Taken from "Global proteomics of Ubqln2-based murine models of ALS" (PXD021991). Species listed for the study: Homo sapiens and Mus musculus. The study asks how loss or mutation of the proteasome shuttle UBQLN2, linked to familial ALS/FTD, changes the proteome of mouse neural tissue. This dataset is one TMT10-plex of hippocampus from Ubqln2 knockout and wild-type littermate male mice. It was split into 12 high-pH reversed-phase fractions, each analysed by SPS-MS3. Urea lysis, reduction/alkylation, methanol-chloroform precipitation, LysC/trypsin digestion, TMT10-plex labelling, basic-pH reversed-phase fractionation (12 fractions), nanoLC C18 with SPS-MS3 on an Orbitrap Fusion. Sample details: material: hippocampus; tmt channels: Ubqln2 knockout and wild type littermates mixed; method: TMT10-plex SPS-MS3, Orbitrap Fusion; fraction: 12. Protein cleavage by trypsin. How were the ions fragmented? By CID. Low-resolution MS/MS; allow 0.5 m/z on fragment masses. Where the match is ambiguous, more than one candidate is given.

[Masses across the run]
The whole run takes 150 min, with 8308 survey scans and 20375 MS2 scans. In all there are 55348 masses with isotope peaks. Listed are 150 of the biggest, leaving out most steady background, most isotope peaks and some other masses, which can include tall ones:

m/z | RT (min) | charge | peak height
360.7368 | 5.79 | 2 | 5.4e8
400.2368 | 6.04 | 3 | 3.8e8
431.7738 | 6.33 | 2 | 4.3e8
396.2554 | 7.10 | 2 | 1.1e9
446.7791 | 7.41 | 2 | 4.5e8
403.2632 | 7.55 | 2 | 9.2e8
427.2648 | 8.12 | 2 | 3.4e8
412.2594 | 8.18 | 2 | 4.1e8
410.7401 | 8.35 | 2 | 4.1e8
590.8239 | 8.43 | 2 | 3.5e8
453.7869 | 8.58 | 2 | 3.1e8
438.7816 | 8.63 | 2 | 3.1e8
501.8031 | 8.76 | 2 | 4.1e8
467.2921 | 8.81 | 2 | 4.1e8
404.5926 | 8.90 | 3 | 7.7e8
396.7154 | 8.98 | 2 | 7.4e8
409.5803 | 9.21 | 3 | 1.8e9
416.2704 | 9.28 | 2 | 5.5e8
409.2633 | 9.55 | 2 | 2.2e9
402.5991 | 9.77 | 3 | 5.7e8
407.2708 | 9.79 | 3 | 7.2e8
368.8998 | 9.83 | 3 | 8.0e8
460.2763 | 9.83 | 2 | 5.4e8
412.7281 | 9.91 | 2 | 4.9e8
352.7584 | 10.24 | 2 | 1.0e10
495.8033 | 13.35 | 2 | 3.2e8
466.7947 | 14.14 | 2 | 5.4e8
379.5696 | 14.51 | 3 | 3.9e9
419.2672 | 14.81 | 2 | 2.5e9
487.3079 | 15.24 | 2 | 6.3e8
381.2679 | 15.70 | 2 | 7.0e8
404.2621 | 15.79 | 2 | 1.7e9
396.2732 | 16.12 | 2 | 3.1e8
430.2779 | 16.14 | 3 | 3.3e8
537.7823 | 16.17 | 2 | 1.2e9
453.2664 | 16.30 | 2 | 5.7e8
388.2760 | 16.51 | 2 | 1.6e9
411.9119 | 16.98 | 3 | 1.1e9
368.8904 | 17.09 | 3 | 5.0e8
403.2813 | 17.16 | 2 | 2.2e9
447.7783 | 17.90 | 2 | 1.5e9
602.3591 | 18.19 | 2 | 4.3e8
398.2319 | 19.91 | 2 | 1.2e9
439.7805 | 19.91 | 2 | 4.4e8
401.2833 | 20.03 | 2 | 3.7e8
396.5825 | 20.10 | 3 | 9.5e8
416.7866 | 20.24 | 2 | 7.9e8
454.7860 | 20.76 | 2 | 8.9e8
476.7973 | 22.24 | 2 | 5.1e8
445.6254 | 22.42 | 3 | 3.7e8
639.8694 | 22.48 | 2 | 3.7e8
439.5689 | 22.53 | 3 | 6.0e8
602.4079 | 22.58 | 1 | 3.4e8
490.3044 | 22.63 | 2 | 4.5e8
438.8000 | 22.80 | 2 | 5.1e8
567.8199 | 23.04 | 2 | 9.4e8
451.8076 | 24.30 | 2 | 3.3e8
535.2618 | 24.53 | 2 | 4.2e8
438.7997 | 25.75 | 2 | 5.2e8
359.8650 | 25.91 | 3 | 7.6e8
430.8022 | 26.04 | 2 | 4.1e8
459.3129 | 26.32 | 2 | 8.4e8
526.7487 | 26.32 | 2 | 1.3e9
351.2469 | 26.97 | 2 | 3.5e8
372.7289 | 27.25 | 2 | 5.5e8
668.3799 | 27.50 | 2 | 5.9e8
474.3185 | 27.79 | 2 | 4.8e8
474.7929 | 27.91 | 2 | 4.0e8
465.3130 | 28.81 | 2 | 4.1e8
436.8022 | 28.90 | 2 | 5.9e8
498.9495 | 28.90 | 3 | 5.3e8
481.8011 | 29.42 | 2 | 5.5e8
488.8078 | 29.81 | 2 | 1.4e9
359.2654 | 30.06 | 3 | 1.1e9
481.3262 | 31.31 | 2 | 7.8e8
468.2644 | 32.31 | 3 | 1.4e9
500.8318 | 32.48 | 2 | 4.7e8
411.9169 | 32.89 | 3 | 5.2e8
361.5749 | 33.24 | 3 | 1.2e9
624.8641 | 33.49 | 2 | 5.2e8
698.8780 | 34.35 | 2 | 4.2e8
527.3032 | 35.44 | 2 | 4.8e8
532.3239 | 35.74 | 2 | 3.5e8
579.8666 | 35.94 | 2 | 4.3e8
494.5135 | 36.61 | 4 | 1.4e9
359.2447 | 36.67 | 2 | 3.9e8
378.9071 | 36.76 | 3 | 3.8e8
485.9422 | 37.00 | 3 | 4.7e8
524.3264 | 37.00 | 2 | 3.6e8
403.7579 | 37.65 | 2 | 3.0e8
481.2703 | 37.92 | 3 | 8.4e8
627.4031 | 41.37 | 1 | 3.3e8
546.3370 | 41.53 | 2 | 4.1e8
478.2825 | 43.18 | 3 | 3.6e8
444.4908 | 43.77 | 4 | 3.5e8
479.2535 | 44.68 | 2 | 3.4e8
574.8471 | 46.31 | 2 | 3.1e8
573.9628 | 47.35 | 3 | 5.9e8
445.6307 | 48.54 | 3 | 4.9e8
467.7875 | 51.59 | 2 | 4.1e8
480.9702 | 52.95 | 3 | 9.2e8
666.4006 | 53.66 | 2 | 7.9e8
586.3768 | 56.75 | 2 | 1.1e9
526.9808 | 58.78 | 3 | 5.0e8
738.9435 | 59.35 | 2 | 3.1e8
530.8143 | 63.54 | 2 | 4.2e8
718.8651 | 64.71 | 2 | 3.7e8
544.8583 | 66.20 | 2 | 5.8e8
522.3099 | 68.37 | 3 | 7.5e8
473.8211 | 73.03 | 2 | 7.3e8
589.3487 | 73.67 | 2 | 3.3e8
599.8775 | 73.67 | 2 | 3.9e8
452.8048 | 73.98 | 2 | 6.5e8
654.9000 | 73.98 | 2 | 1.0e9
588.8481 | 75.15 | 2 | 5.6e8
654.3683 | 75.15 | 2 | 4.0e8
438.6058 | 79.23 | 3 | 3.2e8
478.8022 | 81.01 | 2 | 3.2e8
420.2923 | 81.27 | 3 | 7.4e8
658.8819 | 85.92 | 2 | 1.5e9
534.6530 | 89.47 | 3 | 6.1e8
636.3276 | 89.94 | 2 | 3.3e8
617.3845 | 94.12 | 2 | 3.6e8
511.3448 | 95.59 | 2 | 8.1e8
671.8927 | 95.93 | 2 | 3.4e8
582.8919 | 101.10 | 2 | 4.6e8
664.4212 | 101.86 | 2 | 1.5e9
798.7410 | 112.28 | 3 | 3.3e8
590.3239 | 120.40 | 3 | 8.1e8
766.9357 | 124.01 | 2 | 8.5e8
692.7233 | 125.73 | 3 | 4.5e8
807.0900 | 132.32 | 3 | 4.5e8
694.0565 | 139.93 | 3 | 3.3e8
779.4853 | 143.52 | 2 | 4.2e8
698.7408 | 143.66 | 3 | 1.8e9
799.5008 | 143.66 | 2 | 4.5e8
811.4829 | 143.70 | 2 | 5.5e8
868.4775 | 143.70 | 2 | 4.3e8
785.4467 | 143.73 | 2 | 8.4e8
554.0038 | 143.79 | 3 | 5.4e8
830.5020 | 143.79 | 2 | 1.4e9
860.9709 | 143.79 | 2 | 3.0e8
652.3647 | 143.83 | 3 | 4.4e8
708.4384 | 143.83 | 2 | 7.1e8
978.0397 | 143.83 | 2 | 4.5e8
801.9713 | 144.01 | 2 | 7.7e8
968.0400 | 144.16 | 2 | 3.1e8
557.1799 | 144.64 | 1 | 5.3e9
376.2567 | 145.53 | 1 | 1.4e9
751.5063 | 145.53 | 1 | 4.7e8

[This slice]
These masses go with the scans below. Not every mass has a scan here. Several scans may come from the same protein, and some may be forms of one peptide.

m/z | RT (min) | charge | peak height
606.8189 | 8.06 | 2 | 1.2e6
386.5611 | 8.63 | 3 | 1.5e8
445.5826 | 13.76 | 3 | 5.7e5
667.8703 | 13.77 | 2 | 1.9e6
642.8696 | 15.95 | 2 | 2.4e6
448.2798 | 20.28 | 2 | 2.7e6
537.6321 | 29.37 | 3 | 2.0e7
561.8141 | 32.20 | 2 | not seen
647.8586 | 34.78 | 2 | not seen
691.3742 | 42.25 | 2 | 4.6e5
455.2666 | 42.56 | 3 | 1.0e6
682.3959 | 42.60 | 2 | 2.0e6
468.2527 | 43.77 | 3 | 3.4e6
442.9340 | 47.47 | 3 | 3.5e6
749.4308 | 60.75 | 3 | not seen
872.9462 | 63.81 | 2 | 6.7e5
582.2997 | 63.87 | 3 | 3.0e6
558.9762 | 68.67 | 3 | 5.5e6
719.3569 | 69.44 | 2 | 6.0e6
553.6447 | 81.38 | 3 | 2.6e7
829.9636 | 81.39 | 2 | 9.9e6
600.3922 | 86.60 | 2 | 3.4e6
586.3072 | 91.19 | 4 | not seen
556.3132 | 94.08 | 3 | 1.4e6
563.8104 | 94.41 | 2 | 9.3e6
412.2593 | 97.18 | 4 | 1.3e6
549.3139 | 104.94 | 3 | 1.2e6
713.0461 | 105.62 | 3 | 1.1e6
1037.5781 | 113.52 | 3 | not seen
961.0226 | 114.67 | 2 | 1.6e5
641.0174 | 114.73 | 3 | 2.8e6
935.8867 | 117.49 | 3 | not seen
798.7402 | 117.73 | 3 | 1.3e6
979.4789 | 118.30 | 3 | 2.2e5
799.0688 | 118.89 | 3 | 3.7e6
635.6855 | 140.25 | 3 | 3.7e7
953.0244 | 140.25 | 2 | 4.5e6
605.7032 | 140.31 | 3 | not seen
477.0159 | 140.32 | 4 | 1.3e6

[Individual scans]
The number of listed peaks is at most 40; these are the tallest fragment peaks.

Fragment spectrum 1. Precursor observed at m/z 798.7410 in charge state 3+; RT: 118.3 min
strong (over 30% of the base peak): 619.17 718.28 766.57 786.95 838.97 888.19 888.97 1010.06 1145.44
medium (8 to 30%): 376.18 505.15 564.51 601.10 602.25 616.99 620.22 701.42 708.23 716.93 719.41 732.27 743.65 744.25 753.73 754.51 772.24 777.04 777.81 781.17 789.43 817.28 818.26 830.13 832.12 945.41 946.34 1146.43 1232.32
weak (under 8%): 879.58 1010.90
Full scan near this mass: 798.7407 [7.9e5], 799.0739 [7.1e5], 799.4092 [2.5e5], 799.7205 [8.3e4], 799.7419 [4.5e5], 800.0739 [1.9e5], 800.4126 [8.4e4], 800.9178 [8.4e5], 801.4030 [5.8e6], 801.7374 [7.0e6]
Proposed peptide: [+229.1629]-C[+57.0215]PTDELSLSNC[+57.0215]AVVNEK[+229.1629]
Probability: 99%
Source protein: Vesicle-fusing ATPase (Nsf, P46460)
Ion assignments: 376.18 y1 | 505.15 y2 | 602.25 y3-17 | 619.17 y3 | 620.22 y3 M+1 | 718.28 y4 | 719.41 y4 M+1 | 753.73 b11(2+) | 789.43 b12(2+) | 817.28 y5 | 818.26 y5 M+1 | 832.12 b5 | 838.97 b13(2+) | 879.58 b14-18(2+) | 888.19 b14(2+) or y6 | 945.41 b6 or b15(2+) | 1010.06 b16(2+) | 1145.44 b8 | 1146.43 b8 M+1 | 1232.32 b9

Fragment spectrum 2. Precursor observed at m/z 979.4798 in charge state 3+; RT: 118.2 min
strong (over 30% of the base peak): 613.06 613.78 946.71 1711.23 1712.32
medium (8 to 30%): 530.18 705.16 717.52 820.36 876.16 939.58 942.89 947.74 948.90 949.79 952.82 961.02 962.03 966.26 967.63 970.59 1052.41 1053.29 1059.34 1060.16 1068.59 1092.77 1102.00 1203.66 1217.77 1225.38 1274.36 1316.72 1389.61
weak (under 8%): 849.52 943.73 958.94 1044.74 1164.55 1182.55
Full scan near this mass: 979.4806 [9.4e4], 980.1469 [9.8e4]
Proposed peptide: [+229.1629]-C[+57.0215]LSDDMTPSSLC[+57.0215]DPQLK[+229.1629]PEER
Probability: 90%
Source protein: Thrombospondin type-1 domain-containing protein 4 (Thsd4, Q3UTY6)
Ion assignments: 530.18 y4 | 613.06 y8(2+) | 705.16 b4 | 820.36 b5 | 942.89 y14(2+) | 1052.41 b7 | 1059.34 y16(2+) | 1217.77 y19(2+) | 1274.36 y20(2+)

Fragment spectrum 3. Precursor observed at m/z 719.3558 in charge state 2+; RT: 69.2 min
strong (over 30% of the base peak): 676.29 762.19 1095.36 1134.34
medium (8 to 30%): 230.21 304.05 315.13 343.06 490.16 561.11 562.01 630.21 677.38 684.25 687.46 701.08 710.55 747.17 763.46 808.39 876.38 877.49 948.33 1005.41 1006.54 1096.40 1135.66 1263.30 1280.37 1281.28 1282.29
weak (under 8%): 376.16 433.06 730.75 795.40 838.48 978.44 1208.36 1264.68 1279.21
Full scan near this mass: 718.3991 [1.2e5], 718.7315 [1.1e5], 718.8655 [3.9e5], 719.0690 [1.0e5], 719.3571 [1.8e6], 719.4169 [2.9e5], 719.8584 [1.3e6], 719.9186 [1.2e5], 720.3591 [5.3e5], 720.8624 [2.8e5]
Proposed peptide: [+229.1629]-LFADAEEEQ[+0.9840]R
Probability: 98%
Source protein: Vesicle-fusing ATPase (Nsf, P46460)
Ion assignments: 304.05 y2 | 315.13 a1 | 343.06 b1 | 433.06 y3 | 490.16 b2 | 561.11 b3 | 562.01 y4 | 676.29 b4 | 677.38 b4 M+1 | 710.55 p-18(2+) | 762.19 y6 | 876.38 b6 | 877.49 b6 M+1 | 948.33 y8 | 1005.41 b7 | 1006.54 b7 M+1 | 1095.36 y9 | 1096.40 y9 M+1 | 1134.34 b8

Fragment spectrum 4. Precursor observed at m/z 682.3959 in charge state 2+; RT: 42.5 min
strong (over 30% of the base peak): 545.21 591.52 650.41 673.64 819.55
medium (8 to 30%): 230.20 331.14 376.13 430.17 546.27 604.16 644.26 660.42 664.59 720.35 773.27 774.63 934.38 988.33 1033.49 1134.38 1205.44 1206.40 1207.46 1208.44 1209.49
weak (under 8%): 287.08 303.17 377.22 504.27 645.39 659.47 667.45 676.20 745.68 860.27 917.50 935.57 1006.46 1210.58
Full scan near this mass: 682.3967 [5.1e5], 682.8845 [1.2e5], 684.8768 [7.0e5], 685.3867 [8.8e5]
Proposed peptide: [+229.1629]-TVDVESQK[+229.1629]
Probability: 99%
Source protein: Integrator complex assembly factor WDR73 (Wdr73, Q9CWR1)
Ion assignments: 303.17 a1 | 331.14 b1 | 376.13 y1 | 377.22 y1 M+1 | 430.17 b2 | 504.27 y2 | 545.21 b3 | 546.27 b3 M+1 | 644.26 b4 | 645.39 b4 M+1 | 673.64 p-18(2+) | 720.35 y4 | 773.27 b5 | 819.55 y5 | 860.27 b6 | 917.50 y6-17 | 934.38 y6 | 935.57 y6 M+1 | 988.33 b7 | 1033.49 y7

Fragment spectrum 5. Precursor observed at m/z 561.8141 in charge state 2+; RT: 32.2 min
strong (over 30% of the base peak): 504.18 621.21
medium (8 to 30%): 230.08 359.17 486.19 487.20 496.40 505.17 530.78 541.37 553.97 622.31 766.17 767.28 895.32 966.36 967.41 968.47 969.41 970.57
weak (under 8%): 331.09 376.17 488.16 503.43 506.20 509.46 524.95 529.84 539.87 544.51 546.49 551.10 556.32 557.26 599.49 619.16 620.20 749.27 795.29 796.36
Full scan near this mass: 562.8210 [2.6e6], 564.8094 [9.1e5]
Proposed peptide: unknown

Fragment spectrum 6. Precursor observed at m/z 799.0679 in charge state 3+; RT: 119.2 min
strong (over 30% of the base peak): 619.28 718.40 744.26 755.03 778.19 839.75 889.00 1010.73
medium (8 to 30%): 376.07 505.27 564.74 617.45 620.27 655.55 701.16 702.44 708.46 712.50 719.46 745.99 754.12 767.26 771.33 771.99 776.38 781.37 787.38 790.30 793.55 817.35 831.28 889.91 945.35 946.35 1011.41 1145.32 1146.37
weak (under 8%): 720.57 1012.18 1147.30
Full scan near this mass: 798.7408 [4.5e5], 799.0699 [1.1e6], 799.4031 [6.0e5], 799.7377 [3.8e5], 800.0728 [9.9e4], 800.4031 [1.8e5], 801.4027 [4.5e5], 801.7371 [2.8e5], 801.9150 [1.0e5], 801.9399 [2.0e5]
Proposed peptide: [+229.1629]-C[+57.0215]PTDELSLSN[+0.9840]C[+57.0215]AVVNEK[+229.1629]
Probability: 50%
Source protein: Vesicle-fusing ATPase (Nsf, P46460), if the peptide is right
Ion assignments: 376.07 y1 | 505.27 y2 | 619.28 y3 | 620.27 y3 M+1 | 718.40 y4 | 719.46 y4 M+1 | 754.12 b11(2+) | 790.30 b12(2+) | 817.35 y5 | 839.75 b13(2+) | 889.00 b14(2+) | 945.35 b6 | 1010.73 b16(2+) | 1145.32 b8

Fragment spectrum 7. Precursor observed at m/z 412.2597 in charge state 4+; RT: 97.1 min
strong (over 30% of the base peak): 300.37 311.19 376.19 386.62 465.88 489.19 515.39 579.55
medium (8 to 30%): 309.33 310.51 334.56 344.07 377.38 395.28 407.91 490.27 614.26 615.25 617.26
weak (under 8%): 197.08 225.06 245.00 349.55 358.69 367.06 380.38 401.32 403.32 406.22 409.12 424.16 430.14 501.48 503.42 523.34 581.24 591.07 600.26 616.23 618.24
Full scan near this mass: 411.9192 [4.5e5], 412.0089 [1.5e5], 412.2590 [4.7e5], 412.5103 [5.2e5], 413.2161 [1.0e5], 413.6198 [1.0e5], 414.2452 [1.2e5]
Proposed peptide: [+229.1629]-HVDVHLVQLK[+229.1629]
Probability: 99%
Source protein: A-kinase anchor protein 6 (AKAP6, Q13023, Homo sapiens)
Ion assignments: 245.00 y2(2+) | 309.33 y3(2+) | 344.07 b7(3+) | 367.06 b1 | 376.19 y1 | 386.62 b8(3+) | 407.91 p-18(4+) | 465.88 b6(2+) | 489.19 y2 | 490.27 y2 M+1 | 515.39 b7(2+) | 579.55 b8(2+) | 581.24 b3 | 600.26 y3-17 | 617.26 y3 | 618.24 y3 M+1

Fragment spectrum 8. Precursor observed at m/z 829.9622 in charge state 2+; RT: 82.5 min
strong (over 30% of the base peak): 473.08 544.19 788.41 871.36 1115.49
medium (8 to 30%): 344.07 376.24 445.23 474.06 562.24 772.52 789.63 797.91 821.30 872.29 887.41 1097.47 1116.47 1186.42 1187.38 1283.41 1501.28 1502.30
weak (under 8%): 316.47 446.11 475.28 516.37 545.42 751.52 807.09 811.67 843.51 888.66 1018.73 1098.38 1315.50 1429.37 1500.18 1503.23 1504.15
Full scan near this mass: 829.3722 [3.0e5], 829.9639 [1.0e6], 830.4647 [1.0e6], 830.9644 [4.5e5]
Proposed peptide: [+229.1629]-NEAPMVPESVK[+229.1629]
Probability: 99%
Source protein: Microtubule-associated protein 6 (Map6, Q7TSJ2)
Ion assignments: 344.07 b1 | 376.24 y1 | 445.23 a2 | 473.08 b2 | 474.06 b2 M+1 | 516.37 a3 | 544.19 b3 | 562.24 y3 | 788.41 y5 | 871.36 b6 | 872.29 b6 M+1 | 887.41 y6 | 1097.47 b8 | 1098.38 b8 M+1 | 1115.49 y8 | 1116.47 y8 M+1 | 1186.42 y9 | 1187.38 y9 M+1 | 1283.41 b10 | 1315.50 y10

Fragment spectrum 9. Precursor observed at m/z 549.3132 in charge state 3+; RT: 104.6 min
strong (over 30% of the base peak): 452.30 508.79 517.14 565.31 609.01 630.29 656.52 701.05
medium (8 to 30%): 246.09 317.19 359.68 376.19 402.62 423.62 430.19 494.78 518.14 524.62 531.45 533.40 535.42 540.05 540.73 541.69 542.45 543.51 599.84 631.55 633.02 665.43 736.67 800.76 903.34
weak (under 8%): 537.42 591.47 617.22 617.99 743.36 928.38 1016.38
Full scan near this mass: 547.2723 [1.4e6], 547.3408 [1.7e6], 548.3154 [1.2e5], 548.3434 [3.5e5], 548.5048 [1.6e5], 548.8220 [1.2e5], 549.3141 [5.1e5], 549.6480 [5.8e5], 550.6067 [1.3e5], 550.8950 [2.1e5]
Proposed peptide: [+229.1629]-TQMQQGLISIAAR
Probability: 99%
Source protein: Ral GTPase-activating protein subunit alpha-1 (Ralgapa1, Q6GYP7)
Ion assignments: 246.09 y2 | 317.19 y3 | 359.68 b4(2+) | 423.62 b5(2+) | 430.19 y4 | 452.30 b6(2+) | 508.79 b7(2+) | 517.14 y5 | 518.14 y5 M+1 | 543.51 p-18(3+) | 565.31 b8(2+) | 599.84 b9-18(2+) | 609.01 b9(2+) | 630.29 y6 | 656.52 b10-18(2+) | 665.43 b10(2+) | 701.05 b11(2+) | 736.67 b12(2+) | 743.36 y7 | 903.34 b6 | 928.38 y9 | 1016.38 b7

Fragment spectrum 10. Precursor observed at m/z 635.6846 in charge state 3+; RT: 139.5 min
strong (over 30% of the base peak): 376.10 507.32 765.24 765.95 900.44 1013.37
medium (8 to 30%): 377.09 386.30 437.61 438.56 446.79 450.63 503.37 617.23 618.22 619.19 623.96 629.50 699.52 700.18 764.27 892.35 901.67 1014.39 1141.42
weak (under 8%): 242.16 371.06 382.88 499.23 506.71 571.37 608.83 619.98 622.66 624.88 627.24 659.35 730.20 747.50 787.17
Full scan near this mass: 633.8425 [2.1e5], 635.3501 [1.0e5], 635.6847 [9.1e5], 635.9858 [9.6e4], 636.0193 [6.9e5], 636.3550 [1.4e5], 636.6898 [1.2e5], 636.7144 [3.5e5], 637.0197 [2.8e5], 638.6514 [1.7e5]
Proposed peptide: [+229.1629]-EELEGLIQEQMK[+229.1629]
Probability: 99%
Source protein: Beta-adducin (Add2, Q9QYB8)
Ion assignments: 376.10 y1 | 377.09 y1 M+1 | 382.88 y4(2+) | 446.79 y5(2+) | 450.63 b6(2+) | 503.37 y6(2+) | 507.32 y2 or b7(2+) | 571.37 b8(2+) | 617.23 y3-18 | 618.22 y3-17 | 619.19 y3-17 M+1 | 700.18 b10(2+) or y10-18(2+) | 730.20 b4 | 764.27 y4 | 765.24 b11(2+) | 787.17 b5 | 892.35 y5 | 900.44 b6 | 1013.37 b7 | 1014.39 b7 M+1 | 1141.42 b8

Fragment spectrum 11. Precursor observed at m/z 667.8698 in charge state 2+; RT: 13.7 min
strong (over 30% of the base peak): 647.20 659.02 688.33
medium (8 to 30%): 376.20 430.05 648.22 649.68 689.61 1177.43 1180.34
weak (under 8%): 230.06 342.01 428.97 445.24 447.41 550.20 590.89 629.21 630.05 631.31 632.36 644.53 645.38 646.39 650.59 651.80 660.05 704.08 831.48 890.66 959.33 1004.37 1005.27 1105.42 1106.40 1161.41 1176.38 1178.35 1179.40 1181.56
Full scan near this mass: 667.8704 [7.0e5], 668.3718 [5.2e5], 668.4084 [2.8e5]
Proposed peptide: [+229.1629]-TNSDGPSAK[+229.1629]
Probability: 99%
Source protein: EKC/KEOPS complex subunit GON7 (Gon7, P0C8B4)
Ion assignments: 376.20 y1 | 430.05 y2-17 | 445.24 b2 | 447.41 y2 | 629.21 b4-18 | 631.31 y4 | 632.36 y4 M+1 | 647.20 b4 | 648.22 b4 M+1 | 659.02 p-18(2+) | 688.33 y5 | 704.08 b5 | 959.33 b8 | 1004.37 y8 | 1005.27 y8 M+1

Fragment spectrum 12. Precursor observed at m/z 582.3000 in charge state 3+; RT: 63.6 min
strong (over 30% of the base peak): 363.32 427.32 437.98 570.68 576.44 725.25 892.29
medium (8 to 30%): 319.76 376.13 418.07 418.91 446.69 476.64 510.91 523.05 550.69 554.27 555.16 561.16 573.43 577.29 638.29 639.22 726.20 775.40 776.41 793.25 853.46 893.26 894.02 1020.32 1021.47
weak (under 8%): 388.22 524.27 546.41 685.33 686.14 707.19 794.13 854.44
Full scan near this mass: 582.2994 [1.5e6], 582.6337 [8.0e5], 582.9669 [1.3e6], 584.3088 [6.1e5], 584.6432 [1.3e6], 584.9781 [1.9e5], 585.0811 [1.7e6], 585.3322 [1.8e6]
Proposed peptide: [+229.1629]-FEDATVQSDM[+15.9949]K[+229.1629]
Probability: 99%
Source protein: Heat shock-related 70 kDa protein 2 (Hspa2, P17156)
Ion assignments: 319.76 y3(2+) | 363.32 y4(2+) | 376.13 y1 | 388.22 b5-18(2+) | 427.32 y5(2+) | 437.98 b6-18(2+) | 446.69 b6(2+) | 476.64 y6(2+) | 510.91 b7(2+) | 523.05 y2 | 576.44 p-18(3+) | 638.29 y3 | 639.22 y3 M+1 | 707.19 y4-18 | 725.25 y4 | 726.20 y4 M+1 | 793.25 b5 | 794.13 b5 M+1 | 853.46 y5 | 854.44 y5 M+1 | 892.29 b6 | 893.26 b6 M+1 | 1020.32 b7

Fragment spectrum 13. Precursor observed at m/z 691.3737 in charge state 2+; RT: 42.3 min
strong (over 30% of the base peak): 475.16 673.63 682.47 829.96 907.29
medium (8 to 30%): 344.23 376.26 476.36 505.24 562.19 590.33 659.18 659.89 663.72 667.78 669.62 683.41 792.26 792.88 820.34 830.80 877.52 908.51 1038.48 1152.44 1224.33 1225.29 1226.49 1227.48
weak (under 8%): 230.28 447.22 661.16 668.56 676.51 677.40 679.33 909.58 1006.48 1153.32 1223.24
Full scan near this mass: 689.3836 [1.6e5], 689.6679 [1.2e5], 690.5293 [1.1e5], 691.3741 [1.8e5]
Proposed peptide: [+229.1629]-NMSTEDVK[+229.1629]
Probability: 99%
Source protein: Neurobeachin like 1 (Nbeal1, E9PYP2)
Ion assignments: 344.23 b1 | 376.26 y1 | 447.22 a2 | 475.16 b2 | 562.19 b3 | 590.33 y3 | 682.47 p-18(2+) | 792.26 b5 | 820.34 y5 | 907.29 b6 or y6 | 1006.48 b7 | 1038.48 y7

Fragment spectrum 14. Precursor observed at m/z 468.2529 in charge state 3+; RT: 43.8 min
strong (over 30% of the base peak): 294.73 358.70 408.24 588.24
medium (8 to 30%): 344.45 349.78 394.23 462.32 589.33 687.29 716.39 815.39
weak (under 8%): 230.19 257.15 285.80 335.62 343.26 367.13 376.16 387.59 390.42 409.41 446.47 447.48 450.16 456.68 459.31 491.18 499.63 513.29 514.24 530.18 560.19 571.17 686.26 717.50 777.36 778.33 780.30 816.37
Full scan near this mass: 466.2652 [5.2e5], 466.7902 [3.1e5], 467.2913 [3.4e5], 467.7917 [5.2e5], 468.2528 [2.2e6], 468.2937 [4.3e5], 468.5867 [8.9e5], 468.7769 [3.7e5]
Proposed peptide: [+229.1629]-HYWVPTSQR
Probability: 99%
Source protein: Acyl-coenzyme A thioesterase 8 (Acot8, P58137)
Ion assignments: 294.73 y5(2+) | 344.45 y6(2+) | 349.78 b3-18(2+) | 358.70 b3(2+) | 367.13 b1 | 408.24 b4(2+) | 456.68 b5(2+) | 462.32 p-18(3+) | 491.18 y4 | 530.18 b2 | 571.17 y5-17 | 588.24 y5 | 589.33 y5 M+1 | 687.29 y6 | 716.39 b3 | 717.50 b3 M+1 | 815.39 b4 | 816.37 b4 M+1

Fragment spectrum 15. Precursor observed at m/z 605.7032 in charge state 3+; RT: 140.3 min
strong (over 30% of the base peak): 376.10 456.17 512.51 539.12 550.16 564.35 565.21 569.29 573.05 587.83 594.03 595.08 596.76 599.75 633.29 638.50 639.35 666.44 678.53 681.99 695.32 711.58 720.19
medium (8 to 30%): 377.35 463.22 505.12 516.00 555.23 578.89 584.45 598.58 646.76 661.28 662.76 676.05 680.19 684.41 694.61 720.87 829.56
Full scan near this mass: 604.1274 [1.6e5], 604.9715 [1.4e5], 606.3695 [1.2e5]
Proposed peptide: [+229.1629]-RIPWELLQSSK[+229.1629]
Probability: 98%
Source protein: Elongator complex protein 4 (Elp4, Q9ER73)
Ion assignments: 376.10 y1 | 456.17 b5(2+) | 463.22 y2 | 550.16 y3 | 569.29 b7(2+) | 599.75 p-18(3+) | 633.29 b8(2+) | 661.28 y4-17 | 678.53 y4 | 720.87 b10(2+)

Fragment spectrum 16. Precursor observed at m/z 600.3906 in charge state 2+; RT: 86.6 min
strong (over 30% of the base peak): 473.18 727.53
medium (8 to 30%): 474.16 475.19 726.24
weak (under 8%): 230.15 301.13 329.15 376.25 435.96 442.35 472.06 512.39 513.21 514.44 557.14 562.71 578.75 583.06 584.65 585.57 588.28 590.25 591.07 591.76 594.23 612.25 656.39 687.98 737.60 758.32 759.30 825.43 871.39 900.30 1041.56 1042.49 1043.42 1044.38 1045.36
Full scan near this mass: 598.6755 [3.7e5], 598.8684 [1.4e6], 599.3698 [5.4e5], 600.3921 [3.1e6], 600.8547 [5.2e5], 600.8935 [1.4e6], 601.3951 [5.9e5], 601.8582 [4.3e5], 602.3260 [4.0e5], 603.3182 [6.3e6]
Proposed peptide: [+229.1629]-VLAVDPK[+229.1629]
Probability: 98%
Source protein: FK506-binding protein-like (Fkbpl, O35450)
Ion assignments: 301.13 a1 | 329.15 b1 | 376.25 y1 | 442.35 b2 | 473.18 y2 | 474.16 y2 M+1 | 513.21 b3 | 588.28 y3 | 594.23 b4-18 | 612.25 b4 | 727.53 b5 | 758.32 y5 | 759.30 y5 M+1 | 871.39 y6

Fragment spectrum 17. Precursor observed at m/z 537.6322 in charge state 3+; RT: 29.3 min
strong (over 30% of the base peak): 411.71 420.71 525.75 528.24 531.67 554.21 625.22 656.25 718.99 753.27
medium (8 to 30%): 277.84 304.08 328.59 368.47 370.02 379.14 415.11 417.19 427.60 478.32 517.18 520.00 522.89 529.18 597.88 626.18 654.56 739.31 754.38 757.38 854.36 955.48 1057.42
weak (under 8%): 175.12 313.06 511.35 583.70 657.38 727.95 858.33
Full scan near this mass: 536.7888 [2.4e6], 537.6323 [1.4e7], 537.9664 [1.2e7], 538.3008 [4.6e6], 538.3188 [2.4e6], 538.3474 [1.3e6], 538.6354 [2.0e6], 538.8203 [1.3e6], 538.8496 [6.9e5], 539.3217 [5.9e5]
Proposed peptide: [+229.1629]-QGLQTTQAHLER
Probability: 99%
Source protein: GTPase-activating protein and VPS9 domain-containing protein 1 (Gapvd1, Q6PAR5)
Ion assignments: 175.12 y1 | 277.84 y4(2+) | 304.08 y2 | 313.06 y5(2+) | 328.59 b4(2+) | 379.14 b5(2+) | 415.11 b2 | 417.19 y3 | 420.71 b6-18(2+) | 427.60 y7(2+) | 478.32 y8(2+) | 511.35 b3-17 | 528.24 b3 | 531.67 p-18(3+) | 554.21 y4 | 597.88 b9(2+) | 625.22 y5 | 626.18 y5 M+1 | 654.56 b10(2+) | 656.25 b4 | 657.38 b4 M+1 | 718.99 b11(2+) | 739.31 b5-18 | 753.27 y6 | 754.38 y6 M+1 | 757.38 b5 | 854.36 y7 | 858.33 b6 | 955.48 y8 | 1057.42 b8

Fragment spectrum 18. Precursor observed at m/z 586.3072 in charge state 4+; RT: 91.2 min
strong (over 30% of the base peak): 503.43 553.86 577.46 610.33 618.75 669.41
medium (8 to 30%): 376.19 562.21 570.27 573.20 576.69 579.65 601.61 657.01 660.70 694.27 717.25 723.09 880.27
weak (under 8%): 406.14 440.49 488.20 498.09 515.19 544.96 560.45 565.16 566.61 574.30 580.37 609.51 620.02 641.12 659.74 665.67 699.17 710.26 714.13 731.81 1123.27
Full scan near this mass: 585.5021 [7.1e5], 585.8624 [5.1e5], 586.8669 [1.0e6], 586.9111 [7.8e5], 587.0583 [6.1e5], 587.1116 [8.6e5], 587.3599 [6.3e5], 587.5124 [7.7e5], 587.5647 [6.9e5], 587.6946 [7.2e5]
Proposed peptide: [+229.1629]-DLDGSYDQLTGHPPGPSK[+229.1629]
Probability: 99%
Source protein: A-type potassium channel modulatory protein KCNIP2 (Kcnip2, Q9JJ69)
Ion assignments: 376.19 y1 | 406.14 y6(2+) | 503.43 y8(2+) | 553.86 y9(2+) | 562.21 b8(2+) | 573.20 b3 | 574.30 b3 M+1 | 610.33 y10(2+) | 618.75 b9(2+) | 669.41 b10(2+) | 699.17 b5-18 | 717.25 b5 | 731.81 y12(2+) | 880.27 b6 | 1123.27 b8

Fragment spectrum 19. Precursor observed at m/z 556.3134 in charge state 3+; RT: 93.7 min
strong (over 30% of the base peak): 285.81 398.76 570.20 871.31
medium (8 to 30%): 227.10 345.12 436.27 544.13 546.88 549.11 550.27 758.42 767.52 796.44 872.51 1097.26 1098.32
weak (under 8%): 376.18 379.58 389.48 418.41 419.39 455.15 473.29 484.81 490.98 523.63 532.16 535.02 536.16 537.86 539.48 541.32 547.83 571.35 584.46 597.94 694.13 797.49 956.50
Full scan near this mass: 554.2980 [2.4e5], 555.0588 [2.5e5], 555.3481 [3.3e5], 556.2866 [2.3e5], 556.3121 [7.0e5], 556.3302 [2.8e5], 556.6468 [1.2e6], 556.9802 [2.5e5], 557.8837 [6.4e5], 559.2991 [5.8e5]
Proposed peptide: [+229.1629]-DQGPMLPEPPK[+229.1629]
Probability: 99%
Source protein: Microtubule-associated protein 6 (Map6, Q7TSJ2)
Ion assignments: 285.81 y3(2+) | 345.12 b1 | 376.18 y1 | 379.58 b5(2+) | 398.76 y5(2+) | 436.27 b6(2+) | 484.81 b7(2+) | 549.11 b8(2+) | 550.27 p-18(3+) | 570.20 y3 | 571.35 y3 M+1 | 758.42 b5 | 796.44 y5 | 797.49 y5 M+1 | 871.31 b6 | 1097.26 b8 | 1098.32 b8 M+1

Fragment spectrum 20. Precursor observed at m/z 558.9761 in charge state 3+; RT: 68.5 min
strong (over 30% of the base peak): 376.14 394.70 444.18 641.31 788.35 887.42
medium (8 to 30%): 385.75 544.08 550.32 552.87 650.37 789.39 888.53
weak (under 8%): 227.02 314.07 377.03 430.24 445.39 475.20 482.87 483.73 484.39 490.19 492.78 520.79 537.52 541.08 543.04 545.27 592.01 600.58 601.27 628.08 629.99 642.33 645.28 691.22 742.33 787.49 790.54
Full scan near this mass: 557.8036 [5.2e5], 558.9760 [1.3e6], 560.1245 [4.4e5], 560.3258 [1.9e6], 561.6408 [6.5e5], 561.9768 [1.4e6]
Proposed peptide: [+229.1629]-NEAPM[+15.9949]VPESVK[+229.1629]
Probability: 99%
Source protein: Microtubule-associated protein 6 (Map6, Q7TSJ2)
Ion assignments: 376.14 y1 | 377.03 y1 M+1 | 385.75 b5-18(2+) or y5-18(2+) | 394.70 y5(2+) or b5(2+) | 444.18 y6(2+) or b6(2+) | 475.20 y2 | 483.73 b7-18(2+) | 492.78 b7(2+) | 544.08 b3 | 552.87 p-18(3+) | 641.31 b4 | 642.33 b4 M+1 | 650.37 b10(2+) | 691.22 y4 | 788.35 y5 or b5 | 887.42 y6 or b6

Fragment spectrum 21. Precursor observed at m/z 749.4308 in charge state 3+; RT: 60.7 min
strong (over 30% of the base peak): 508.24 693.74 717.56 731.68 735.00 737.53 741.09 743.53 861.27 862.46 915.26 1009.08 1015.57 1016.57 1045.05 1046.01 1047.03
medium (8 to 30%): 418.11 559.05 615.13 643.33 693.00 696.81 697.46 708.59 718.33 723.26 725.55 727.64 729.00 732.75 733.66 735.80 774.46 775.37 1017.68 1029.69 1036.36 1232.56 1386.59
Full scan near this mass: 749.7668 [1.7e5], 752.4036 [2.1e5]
Proposed peptide: [+229.1629]-STPQMSPATTPANK[+229.1629]K[+229.1629]
Probability: 99%
Source protein: GTPase-activating protein and VPS9 domain-containing protein 1 (Gapvd1, Q6PAR5)
Ion assignments: 418.11 b2 | 508.24 y5(2+) | 559.05 y6(2+) | 643.33 b4 | 693.74 y9(2+) | 743.53 p-18(3+) | 774.46 b5 | 861.27 b6 | 862.46 b6 M+1 | 915.26 y13(2+) | 1015.57 y5 | 1016.57 y5 M+1

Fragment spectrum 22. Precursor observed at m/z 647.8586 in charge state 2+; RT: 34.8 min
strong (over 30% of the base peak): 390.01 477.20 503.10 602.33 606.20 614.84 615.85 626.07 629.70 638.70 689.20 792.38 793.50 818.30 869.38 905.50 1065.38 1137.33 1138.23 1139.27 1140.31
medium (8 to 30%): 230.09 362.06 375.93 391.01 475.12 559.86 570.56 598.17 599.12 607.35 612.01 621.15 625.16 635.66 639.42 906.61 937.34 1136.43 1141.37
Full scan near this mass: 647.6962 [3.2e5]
Proposed peptide: [+229.1629]-C[+57.0215]IGEETK[+229.1629]
Probability: 99%
Source protein: Sorting nexin-14 (Snx14, Q8BHY8)
Ion assignments: 362.06 a1 | 375.93 y1 | 390.01 b1 | 391.01 b1 M+1 | 475.12 a2 | 477.20 y2 | 503.10 b2 | 606.20 y3 | 607.35 y3 M+1 | 638.70 p-18(2+) | 689.20 b4 | 792.38 y5 | 793.50 y5 M+1 | 818.30 b5 | 905.50 y6 | 906.61 y6 M+1

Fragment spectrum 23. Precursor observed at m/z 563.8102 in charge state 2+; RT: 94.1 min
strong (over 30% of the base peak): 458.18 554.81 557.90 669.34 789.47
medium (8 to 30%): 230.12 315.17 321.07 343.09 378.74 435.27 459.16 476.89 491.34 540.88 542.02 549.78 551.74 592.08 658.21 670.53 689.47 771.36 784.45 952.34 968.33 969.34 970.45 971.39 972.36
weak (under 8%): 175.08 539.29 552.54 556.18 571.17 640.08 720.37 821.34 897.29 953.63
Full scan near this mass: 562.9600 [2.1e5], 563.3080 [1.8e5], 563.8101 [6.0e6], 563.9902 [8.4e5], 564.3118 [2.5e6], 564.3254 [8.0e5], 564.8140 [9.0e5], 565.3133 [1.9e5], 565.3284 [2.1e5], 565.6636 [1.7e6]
Proposed peptide: [+229.1629]-IDLSMYR
Probability: 99%
Source protein: Protein unc-13 homolog A (Unc13a, Q4KUS2)
Ion assignments: 175.08 y1 | 315.17 a1 | 321.07 y2-17 | 343.09 b1 | 458.18 b2 | 459.16 b2 M+1 | 539.29 y4-17 | 554.81 p-18(2+) | 556.18 y4 | 571.17 b3 | 658.21 b4 | 669.34 y5 | 670.53 y5 M+1 | 771.36 b5-18 | 784.45 y6 | 789.47 b5 | 952.34 b6

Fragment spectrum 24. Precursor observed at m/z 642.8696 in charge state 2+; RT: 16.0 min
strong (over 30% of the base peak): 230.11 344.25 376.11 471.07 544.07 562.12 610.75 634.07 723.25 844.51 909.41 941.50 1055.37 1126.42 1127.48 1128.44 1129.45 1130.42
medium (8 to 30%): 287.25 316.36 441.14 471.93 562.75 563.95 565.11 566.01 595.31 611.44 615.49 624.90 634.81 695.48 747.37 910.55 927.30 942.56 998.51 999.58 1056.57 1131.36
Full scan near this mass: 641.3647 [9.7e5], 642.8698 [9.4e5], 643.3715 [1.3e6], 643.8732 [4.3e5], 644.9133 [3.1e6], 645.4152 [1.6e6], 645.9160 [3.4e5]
Proposed peptide: [+229.1629]-GGPPGQGEK[+229.1629]
Probability: 99%
Source protein: Ribosome biogenesis regulatory protein homolog (Rrs1, Q9CYH6)
Ion assignments: 287.25 b1 | 316.36 a2 | 344.25 b2 | 376.11 y1 | 441.14 b3 | 562.12 y3 | 595.31 b5 | 634.07 p-18(2+) | 723.25 b6 | 747.37 y5 | 844.51 y6 | 909.41 b8 | 910.55 b8 M+1 | 941.50 y7 | 942.56 y7 M+1 | 998.51 y8 | 999.58 y8 M+1

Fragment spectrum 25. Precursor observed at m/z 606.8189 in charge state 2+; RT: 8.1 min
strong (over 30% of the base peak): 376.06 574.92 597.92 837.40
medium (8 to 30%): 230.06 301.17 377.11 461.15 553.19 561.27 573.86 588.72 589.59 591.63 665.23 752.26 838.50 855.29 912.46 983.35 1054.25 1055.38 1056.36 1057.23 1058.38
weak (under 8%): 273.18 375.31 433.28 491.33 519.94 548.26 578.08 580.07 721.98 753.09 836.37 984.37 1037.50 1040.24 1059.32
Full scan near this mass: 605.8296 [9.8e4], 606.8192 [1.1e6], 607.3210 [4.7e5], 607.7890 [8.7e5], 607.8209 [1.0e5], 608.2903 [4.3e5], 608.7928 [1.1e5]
Proposed peptide: [+229.1629]-AC[+57.0215]SSSDK[+229.1629]
Probability: 99%
Source protein: E3 ubiquitin-protein ligase listerin (Ltn1, Q6A009)
Ion assignments: 273.18 a1 | 301.17 b1 | 376.06 y1 | 377.11 y1 M+1 | 433.28 a2 | 461.15 b2 | 491.33 y2 | 548.26 b3 | 561.27 y3-17 | 578.08 y3 | 597.92 p-18(2+) | 665.23 y4 | 752.26 y5 | 753.09 y5 M+1 | 837.40 b6 | 838.50 b6 M+1 | 912.46 y6

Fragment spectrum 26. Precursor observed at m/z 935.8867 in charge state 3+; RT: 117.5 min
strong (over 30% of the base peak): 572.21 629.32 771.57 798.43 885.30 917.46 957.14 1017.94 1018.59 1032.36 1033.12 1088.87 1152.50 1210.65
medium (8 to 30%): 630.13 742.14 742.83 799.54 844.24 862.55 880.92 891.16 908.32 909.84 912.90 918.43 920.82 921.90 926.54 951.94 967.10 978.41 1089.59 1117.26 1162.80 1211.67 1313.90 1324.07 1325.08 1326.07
Proposed peptide: [+229.1629]-GQSPTAPGPTK[+229.1629]DQGAVLLGPVK[+229.1629]
Probability: 90%
Source protein: Microtubule-associated protein 6 (Map6, Q7TSJ2)
Ion assignments: 572.21 y3 | 629.32 y4 | 630.13 y4 M+1 | 771.57 b6 | 798.43 b12(2+) | 862.55 b13(2+) | 891.16 b14(2+) | 908.32 b8-17 | 917.46 b15-18(2+) | 926.54 b15(2+) | 967.10 b16-18(2+) | 1018.59 y16(2+) | 1032.36 b17(2+) | 1088.87 b18(2+) | 1152.50 y19(2+) | 1210.65 y10 | 1211.67 y10 M+1

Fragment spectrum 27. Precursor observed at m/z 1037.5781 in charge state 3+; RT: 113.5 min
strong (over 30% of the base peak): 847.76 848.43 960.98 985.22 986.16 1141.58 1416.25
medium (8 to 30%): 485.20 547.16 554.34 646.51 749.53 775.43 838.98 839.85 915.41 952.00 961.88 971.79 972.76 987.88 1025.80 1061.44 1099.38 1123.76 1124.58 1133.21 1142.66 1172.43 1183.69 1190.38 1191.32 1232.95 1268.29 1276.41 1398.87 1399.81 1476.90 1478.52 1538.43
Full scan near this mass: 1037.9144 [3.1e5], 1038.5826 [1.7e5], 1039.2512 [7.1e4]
Proposed peptide: [+229.1629]-TEVSEANTEPEPVK[+229.1629]PEGLVVNGK[+229.1629]
Probability: 99%
Source protein: Beta-adducin (Add2, Q9QYB8)
Ion assignments: 547.16 y3 | 646.51 y4 or b4 | 775.43 b5 | 838.98 y12-18(2+) | 848.43 y12(2+) | 915.41 y7 | 952.00 y14-18(2+) | 960.98 y14(2+) | 985.22 b14(2+) | 1025.80 y15(2+) | 1061.44 b8 | 1133.21 y17(2+) | 1141.58 y9 | 1142.66 y9 M+1 | 1172.43 b9-18 | 1183.69 b18(2+) | 1190.38 b9 | 1232.95 b19(2+) or y19(2+)

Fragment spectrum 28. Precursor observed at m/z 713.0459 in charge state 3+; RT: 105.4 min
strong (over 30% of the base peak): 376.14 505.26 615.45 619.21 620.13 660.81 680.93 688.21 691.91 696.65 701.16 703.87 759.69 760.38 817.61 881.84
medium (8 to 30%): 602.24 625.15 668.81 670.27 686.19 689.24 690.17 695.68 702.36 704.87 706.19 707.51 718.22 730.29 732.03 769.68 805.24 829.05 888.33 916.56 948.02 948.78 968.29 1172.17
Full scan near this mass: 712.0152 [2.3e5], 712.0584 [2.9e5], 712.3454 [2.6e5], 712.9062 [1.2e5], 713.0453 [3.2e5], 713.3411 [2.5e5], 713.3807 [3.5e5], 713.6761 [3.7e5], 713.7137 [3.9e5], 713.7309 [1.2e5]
Relative to scan 1, the neutral mass is about 257.09 Da lighter. The peaks in common include that scan's y1, y2, y3 and y4. Shifted by that mass, divided by the ion's charge: that scan's b12(2+) to 660.81 (b10(2+) here), b16(2+) to 881.84 (b14(2+) here).
Proposed peptide: [+229.1629]-TDELSLSNC[+57.0215]AVVNEK[+229.1629]
Probability: 99%
Source protein: Vesicle-fusing ATPase (Nsf, P46460)
Ion assignments: 376.14 y1 | 505.26 y2 | 602.24 y3-17 | 619.21 y3 | 620.13 y3 M+1 | 625.15 y9(2+) or b9(2+) | 660.81 b10(2+) | 670.27 b4-18 | 688.21 b4 | 689.24 b4 M+1 | 718.22 y4 | 759.69 b12(2+) | 881.84 b14(2+) | 888.33 b6 or y6

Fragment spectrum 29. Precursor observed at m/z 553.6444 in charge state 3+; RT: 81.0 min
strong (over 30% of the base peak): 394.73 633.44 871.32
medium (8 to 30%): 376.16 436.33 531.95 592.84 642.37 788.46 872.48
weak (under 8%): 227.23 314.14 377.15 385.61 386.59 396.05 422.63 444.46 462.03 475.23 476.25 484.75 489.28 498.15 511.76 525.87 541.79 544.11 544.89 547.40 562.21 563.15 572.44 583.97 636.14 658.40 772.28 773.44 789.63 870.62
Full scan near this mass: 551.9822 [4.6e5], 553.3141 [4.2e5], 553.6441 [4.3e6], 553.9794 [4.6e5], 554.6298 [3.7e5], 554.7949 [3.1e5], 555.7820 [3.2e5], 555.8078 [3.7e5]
Same neutral mass as scan 8, in a different charge state, but 2 min earlier. Recurring here: scan 8's b3, b6, y1, y3 and y5.
Proposed peptide: [+229.1629]-NEAPMVPESVK[+229.1629]
Probability: 99%
Source protein: Microtubule-associated protein 6 (Map6, Q7TSJ2)
Ion assignments: 376.16 y1 | 377.15 y1 M+1 | 385.61 y5-18(2+) | 394.73 y5(2+) | 436.33 b6(2+) | 475.23 y2 | 476.25 y2 M+1 | 484.75 b7(2+) | 544.11 b3 | 562.21 y3 | 592.84 b9(2+) | 633.44 b10-18(2+) | 642.37 b10(2+) | 772.28 b5 | 773.44 b5 M+1 | 788.46 y5 | 789.63 y5 M+1 | 871.32 b6 | 872.48 b6 M+1

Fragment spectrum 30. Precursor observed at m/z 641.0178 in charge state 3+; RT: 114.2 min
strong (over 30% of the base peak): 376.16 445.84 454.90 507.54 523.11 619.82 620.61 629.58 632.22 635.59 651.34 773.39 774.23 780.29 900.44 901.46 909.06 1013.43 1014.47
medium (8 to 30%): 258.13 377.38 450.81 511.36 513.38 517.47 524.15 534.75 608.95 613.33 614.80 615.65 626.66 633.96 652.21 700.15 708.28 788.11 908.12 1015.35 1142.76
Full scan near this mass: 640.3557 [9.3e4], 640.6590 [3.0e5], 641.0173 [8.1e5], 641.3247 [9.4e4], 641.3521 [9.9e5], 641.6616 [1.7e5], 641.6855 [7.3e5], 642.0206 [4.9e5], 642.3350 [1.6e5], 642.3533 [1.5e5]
Relative to scan 10, this peptide measures about 16.00 Da heavier. The peaks in common include that scan's b6, b6(2+), b7 and y1. Shifted by that mass, divided by the ion's charge: that scan's b11(2+) to 773.39, y4 to 780.29, y5(2+) to 454.90, y6(2+) to 511.36.
Proposed peptide: [+229.1629]-EELEGLIQEQM[+15.9949]K[+229.1629]
Probability: 99%
Source protein: Beta-adducin (Add2, Q9QYB8)
Ion assignments: 376.16 y1 | 450.81 b6(2+) | 454.90 y5(2+) | 507.54 b7(2+) | 511.36 y6(2+) | 523.11 y2 | 524.15 y2 M+1 | 626.66 b9-18(2+) | 651.34 y3 | 652.21 y3 M+1 | 700.15 b10(2+) | 708.28 y10-18(2+) | 773.39 b11(2+) | 780.29 y4 | 900.44 b6 | 901.46 b6 M+1 | 1013.43 b7

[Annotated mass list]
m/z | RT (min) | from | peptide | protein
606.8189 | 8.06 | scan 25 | [+229.1629]-AC[+57.0215]SSSDK[+229.1629] | Ltn1
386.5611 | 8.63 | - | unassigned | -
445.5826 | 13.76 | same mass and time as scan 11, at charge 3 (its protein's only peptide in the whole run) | [+229.1629]-TNSDGPSAK[+229.1629] | Gon7 (rests on one peptide)
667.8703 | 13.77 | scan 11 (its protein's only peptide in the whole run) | [+229.1629]-TNSDGPSAK[+229.1629] | Gon7 (rests on one peptide)
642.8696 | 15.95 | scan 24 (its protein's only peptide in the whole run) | [+229.1629]-GGPPGQGEK[+229.1629] | Rrs1 (rests on one peptide)
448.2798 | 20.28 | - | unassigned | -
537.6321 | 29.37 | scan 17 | [+229.1629]-QGLQTTQAHLER | Gapvd1
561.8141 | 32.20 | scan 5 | unassigned | -
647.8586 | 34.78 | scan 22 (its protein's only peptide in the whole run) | [+229.1629]-C[+57.0215]IGEETK[+229.1629] | Snx14 (rests on one peptide)
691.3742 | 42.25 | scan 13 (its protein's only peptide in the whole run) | [+229.1629]-NMSTEDVK[+229.1629] | Nbeal1 (rests on one peptide)
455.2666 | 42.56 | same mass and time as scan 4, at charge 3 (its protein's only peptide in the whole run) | [+229.1629]-TVDVESQK[+229.1629] | Wdr73 (rests on one peptide)
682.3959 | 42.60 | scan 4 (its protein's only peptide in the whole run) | [+229.1629]-TVDVESQK[+229.1629] | Wdr73 (rests on one peptide)
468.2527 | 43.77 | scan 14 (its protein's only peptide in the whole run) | [+229.1629]-HYWVPTSQR | Acot8 (rests on one peptide)
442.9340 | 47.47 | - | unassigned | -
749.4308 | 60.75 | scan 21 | [+229.1629]-STPQMSPATTPANK[+229.1629]K[+229.1629] | Gapvd1
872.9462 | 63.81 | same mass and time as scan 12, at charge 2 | [+229.1629]-FEDATVQSDM[+15.9949]K[+229.1629] | Hspa2
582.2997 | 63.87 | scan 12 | [+229.1629]-FEDATVQSDM[+15.9949]K[+229.1629] | Hspa2
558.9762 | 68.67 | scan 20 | [+229.1629]-NEAPM[+15.9949]VPESVK[+229.1629] | Map6
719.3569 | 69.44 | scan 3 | [+229.1629]-LFADAEEEQ[+0.9840]R | Nsf
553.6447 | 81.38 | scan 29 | [+229.1629]-NEAPMVPESVK[+229.1629] | Map6
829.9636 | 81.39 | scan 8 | [+229.1629]-NEAPMVPESVK[+229.1629] | Map6
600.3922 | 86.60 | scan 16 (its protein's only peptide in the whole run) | [+229.1629]-VLAVDPK[+229.1629] | Fkbpl (rests on one peptide)
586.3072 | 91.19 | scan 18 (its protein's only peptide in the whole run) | [+229.1629]-DLDGSYDQLTGHPPGPSK[+229.1629] | Kcnip2 (rests on one peptide)
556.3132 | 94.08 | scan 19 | [+229.1629]-DQGPMLPEPPK[+229.1629] | Map6
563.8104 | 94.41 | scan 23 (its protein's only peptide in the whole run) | [+229.1629]-IDLSMYR | Unc13a (rests on one peptide)
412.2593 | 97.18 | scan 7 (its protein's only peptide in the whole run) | [+229.1629]-HVDVHLVQLK[+229.1629] | AKAP6 (rests on one peptide)
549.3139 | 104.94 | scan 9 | [+229.1629]-TQMQQGLISIAAR | Ralgapa1
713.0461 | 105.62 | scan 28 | [+229.1629]-TDELSLSNC[+57.0215]AVVNEK[+229.1629] | Nsf
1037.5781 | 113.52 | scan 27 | [+229.1629]-TEVSEANTEPEPVK[+229.1629]PEGLVVNGK[+229.1629] | Add2
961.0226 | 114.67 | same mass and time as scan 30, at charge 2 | [+229.1629]-EELEGLIQEQM[+15.9949]K[+229.1629] | Add2
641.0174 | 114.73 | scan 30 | [+229.1629]-EELEGLIQEQM[+15.9949]K[+229.1629] | Add2
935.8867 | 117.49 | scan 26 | [+229.1629]-GQSPTAPGPTK[+229.1629]DQGAVLLGPVK[+229.1629] | Map6
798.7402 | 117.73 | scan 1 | [+229.1629]-C[+57.0215]PTDELSLSNC[+57.0215]AVVNEK[+229.1629] | Nsf
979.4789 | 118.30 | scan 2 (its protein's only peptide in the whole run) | [+229.1629]-C[+57.0215]LSDDMTPSSLC[+57.0215]DPQLK[+229.1629]PEER | Thsd4 (rests on one peptide)
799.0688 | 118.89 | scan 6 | [+229.1629]-C[+57.0215]PTDELSLSN[+0.9840]C[+57.0215]AVVNEK[+229.1629] (only a guess) | Nsf, if the peptide is right
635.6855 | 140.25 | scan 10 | [+229.1629]-EELEGLIQEQMK[+229.1629] | Add2
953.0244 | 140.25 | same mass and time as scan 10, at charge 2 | [+229.1629]-EELEGLIQEQMK[+229.1629] | Add2
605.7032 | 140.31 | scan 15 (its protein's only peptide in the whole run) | [+229.1629]-RIPWELLQSSK[+229.1629] | Elp4 (rests on one peptide)
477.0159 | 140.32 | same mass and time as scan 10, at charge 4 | [+229.1629]-EELEGLIQEQMK[+229.1629] | Add2

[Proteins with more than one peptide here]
- Scans 1, 3 and 28: 3 peptides of Vesicle-fusing ATPase (Nsf, P46460). These scans cover residues 11-27 and 305-314 of its 744 residues. Scan 6 may belong here too.
- Scans 8, 19, 20, 26 and 29: 3 peptides of Microtubule-associated protein 6 (Map6, Q7TSJ2). These scans cover residues 630-651, 751-761 and 819-829 of its 906 residues.
- Scans 10, 27 and 30: 2 peptides of Beta-adducin (Add2, Q9QYB8). These scans cover residues 65-76 and 629-651 of its 725 residues.
- Scans 17 and 21: 2 peptides of GTPase-activating protein and VPS9 domain-containing protein 1 (Gapvd1, Q6PAR5). These scans cover residues 461-475 and 1202-1213 of its 1458 residues.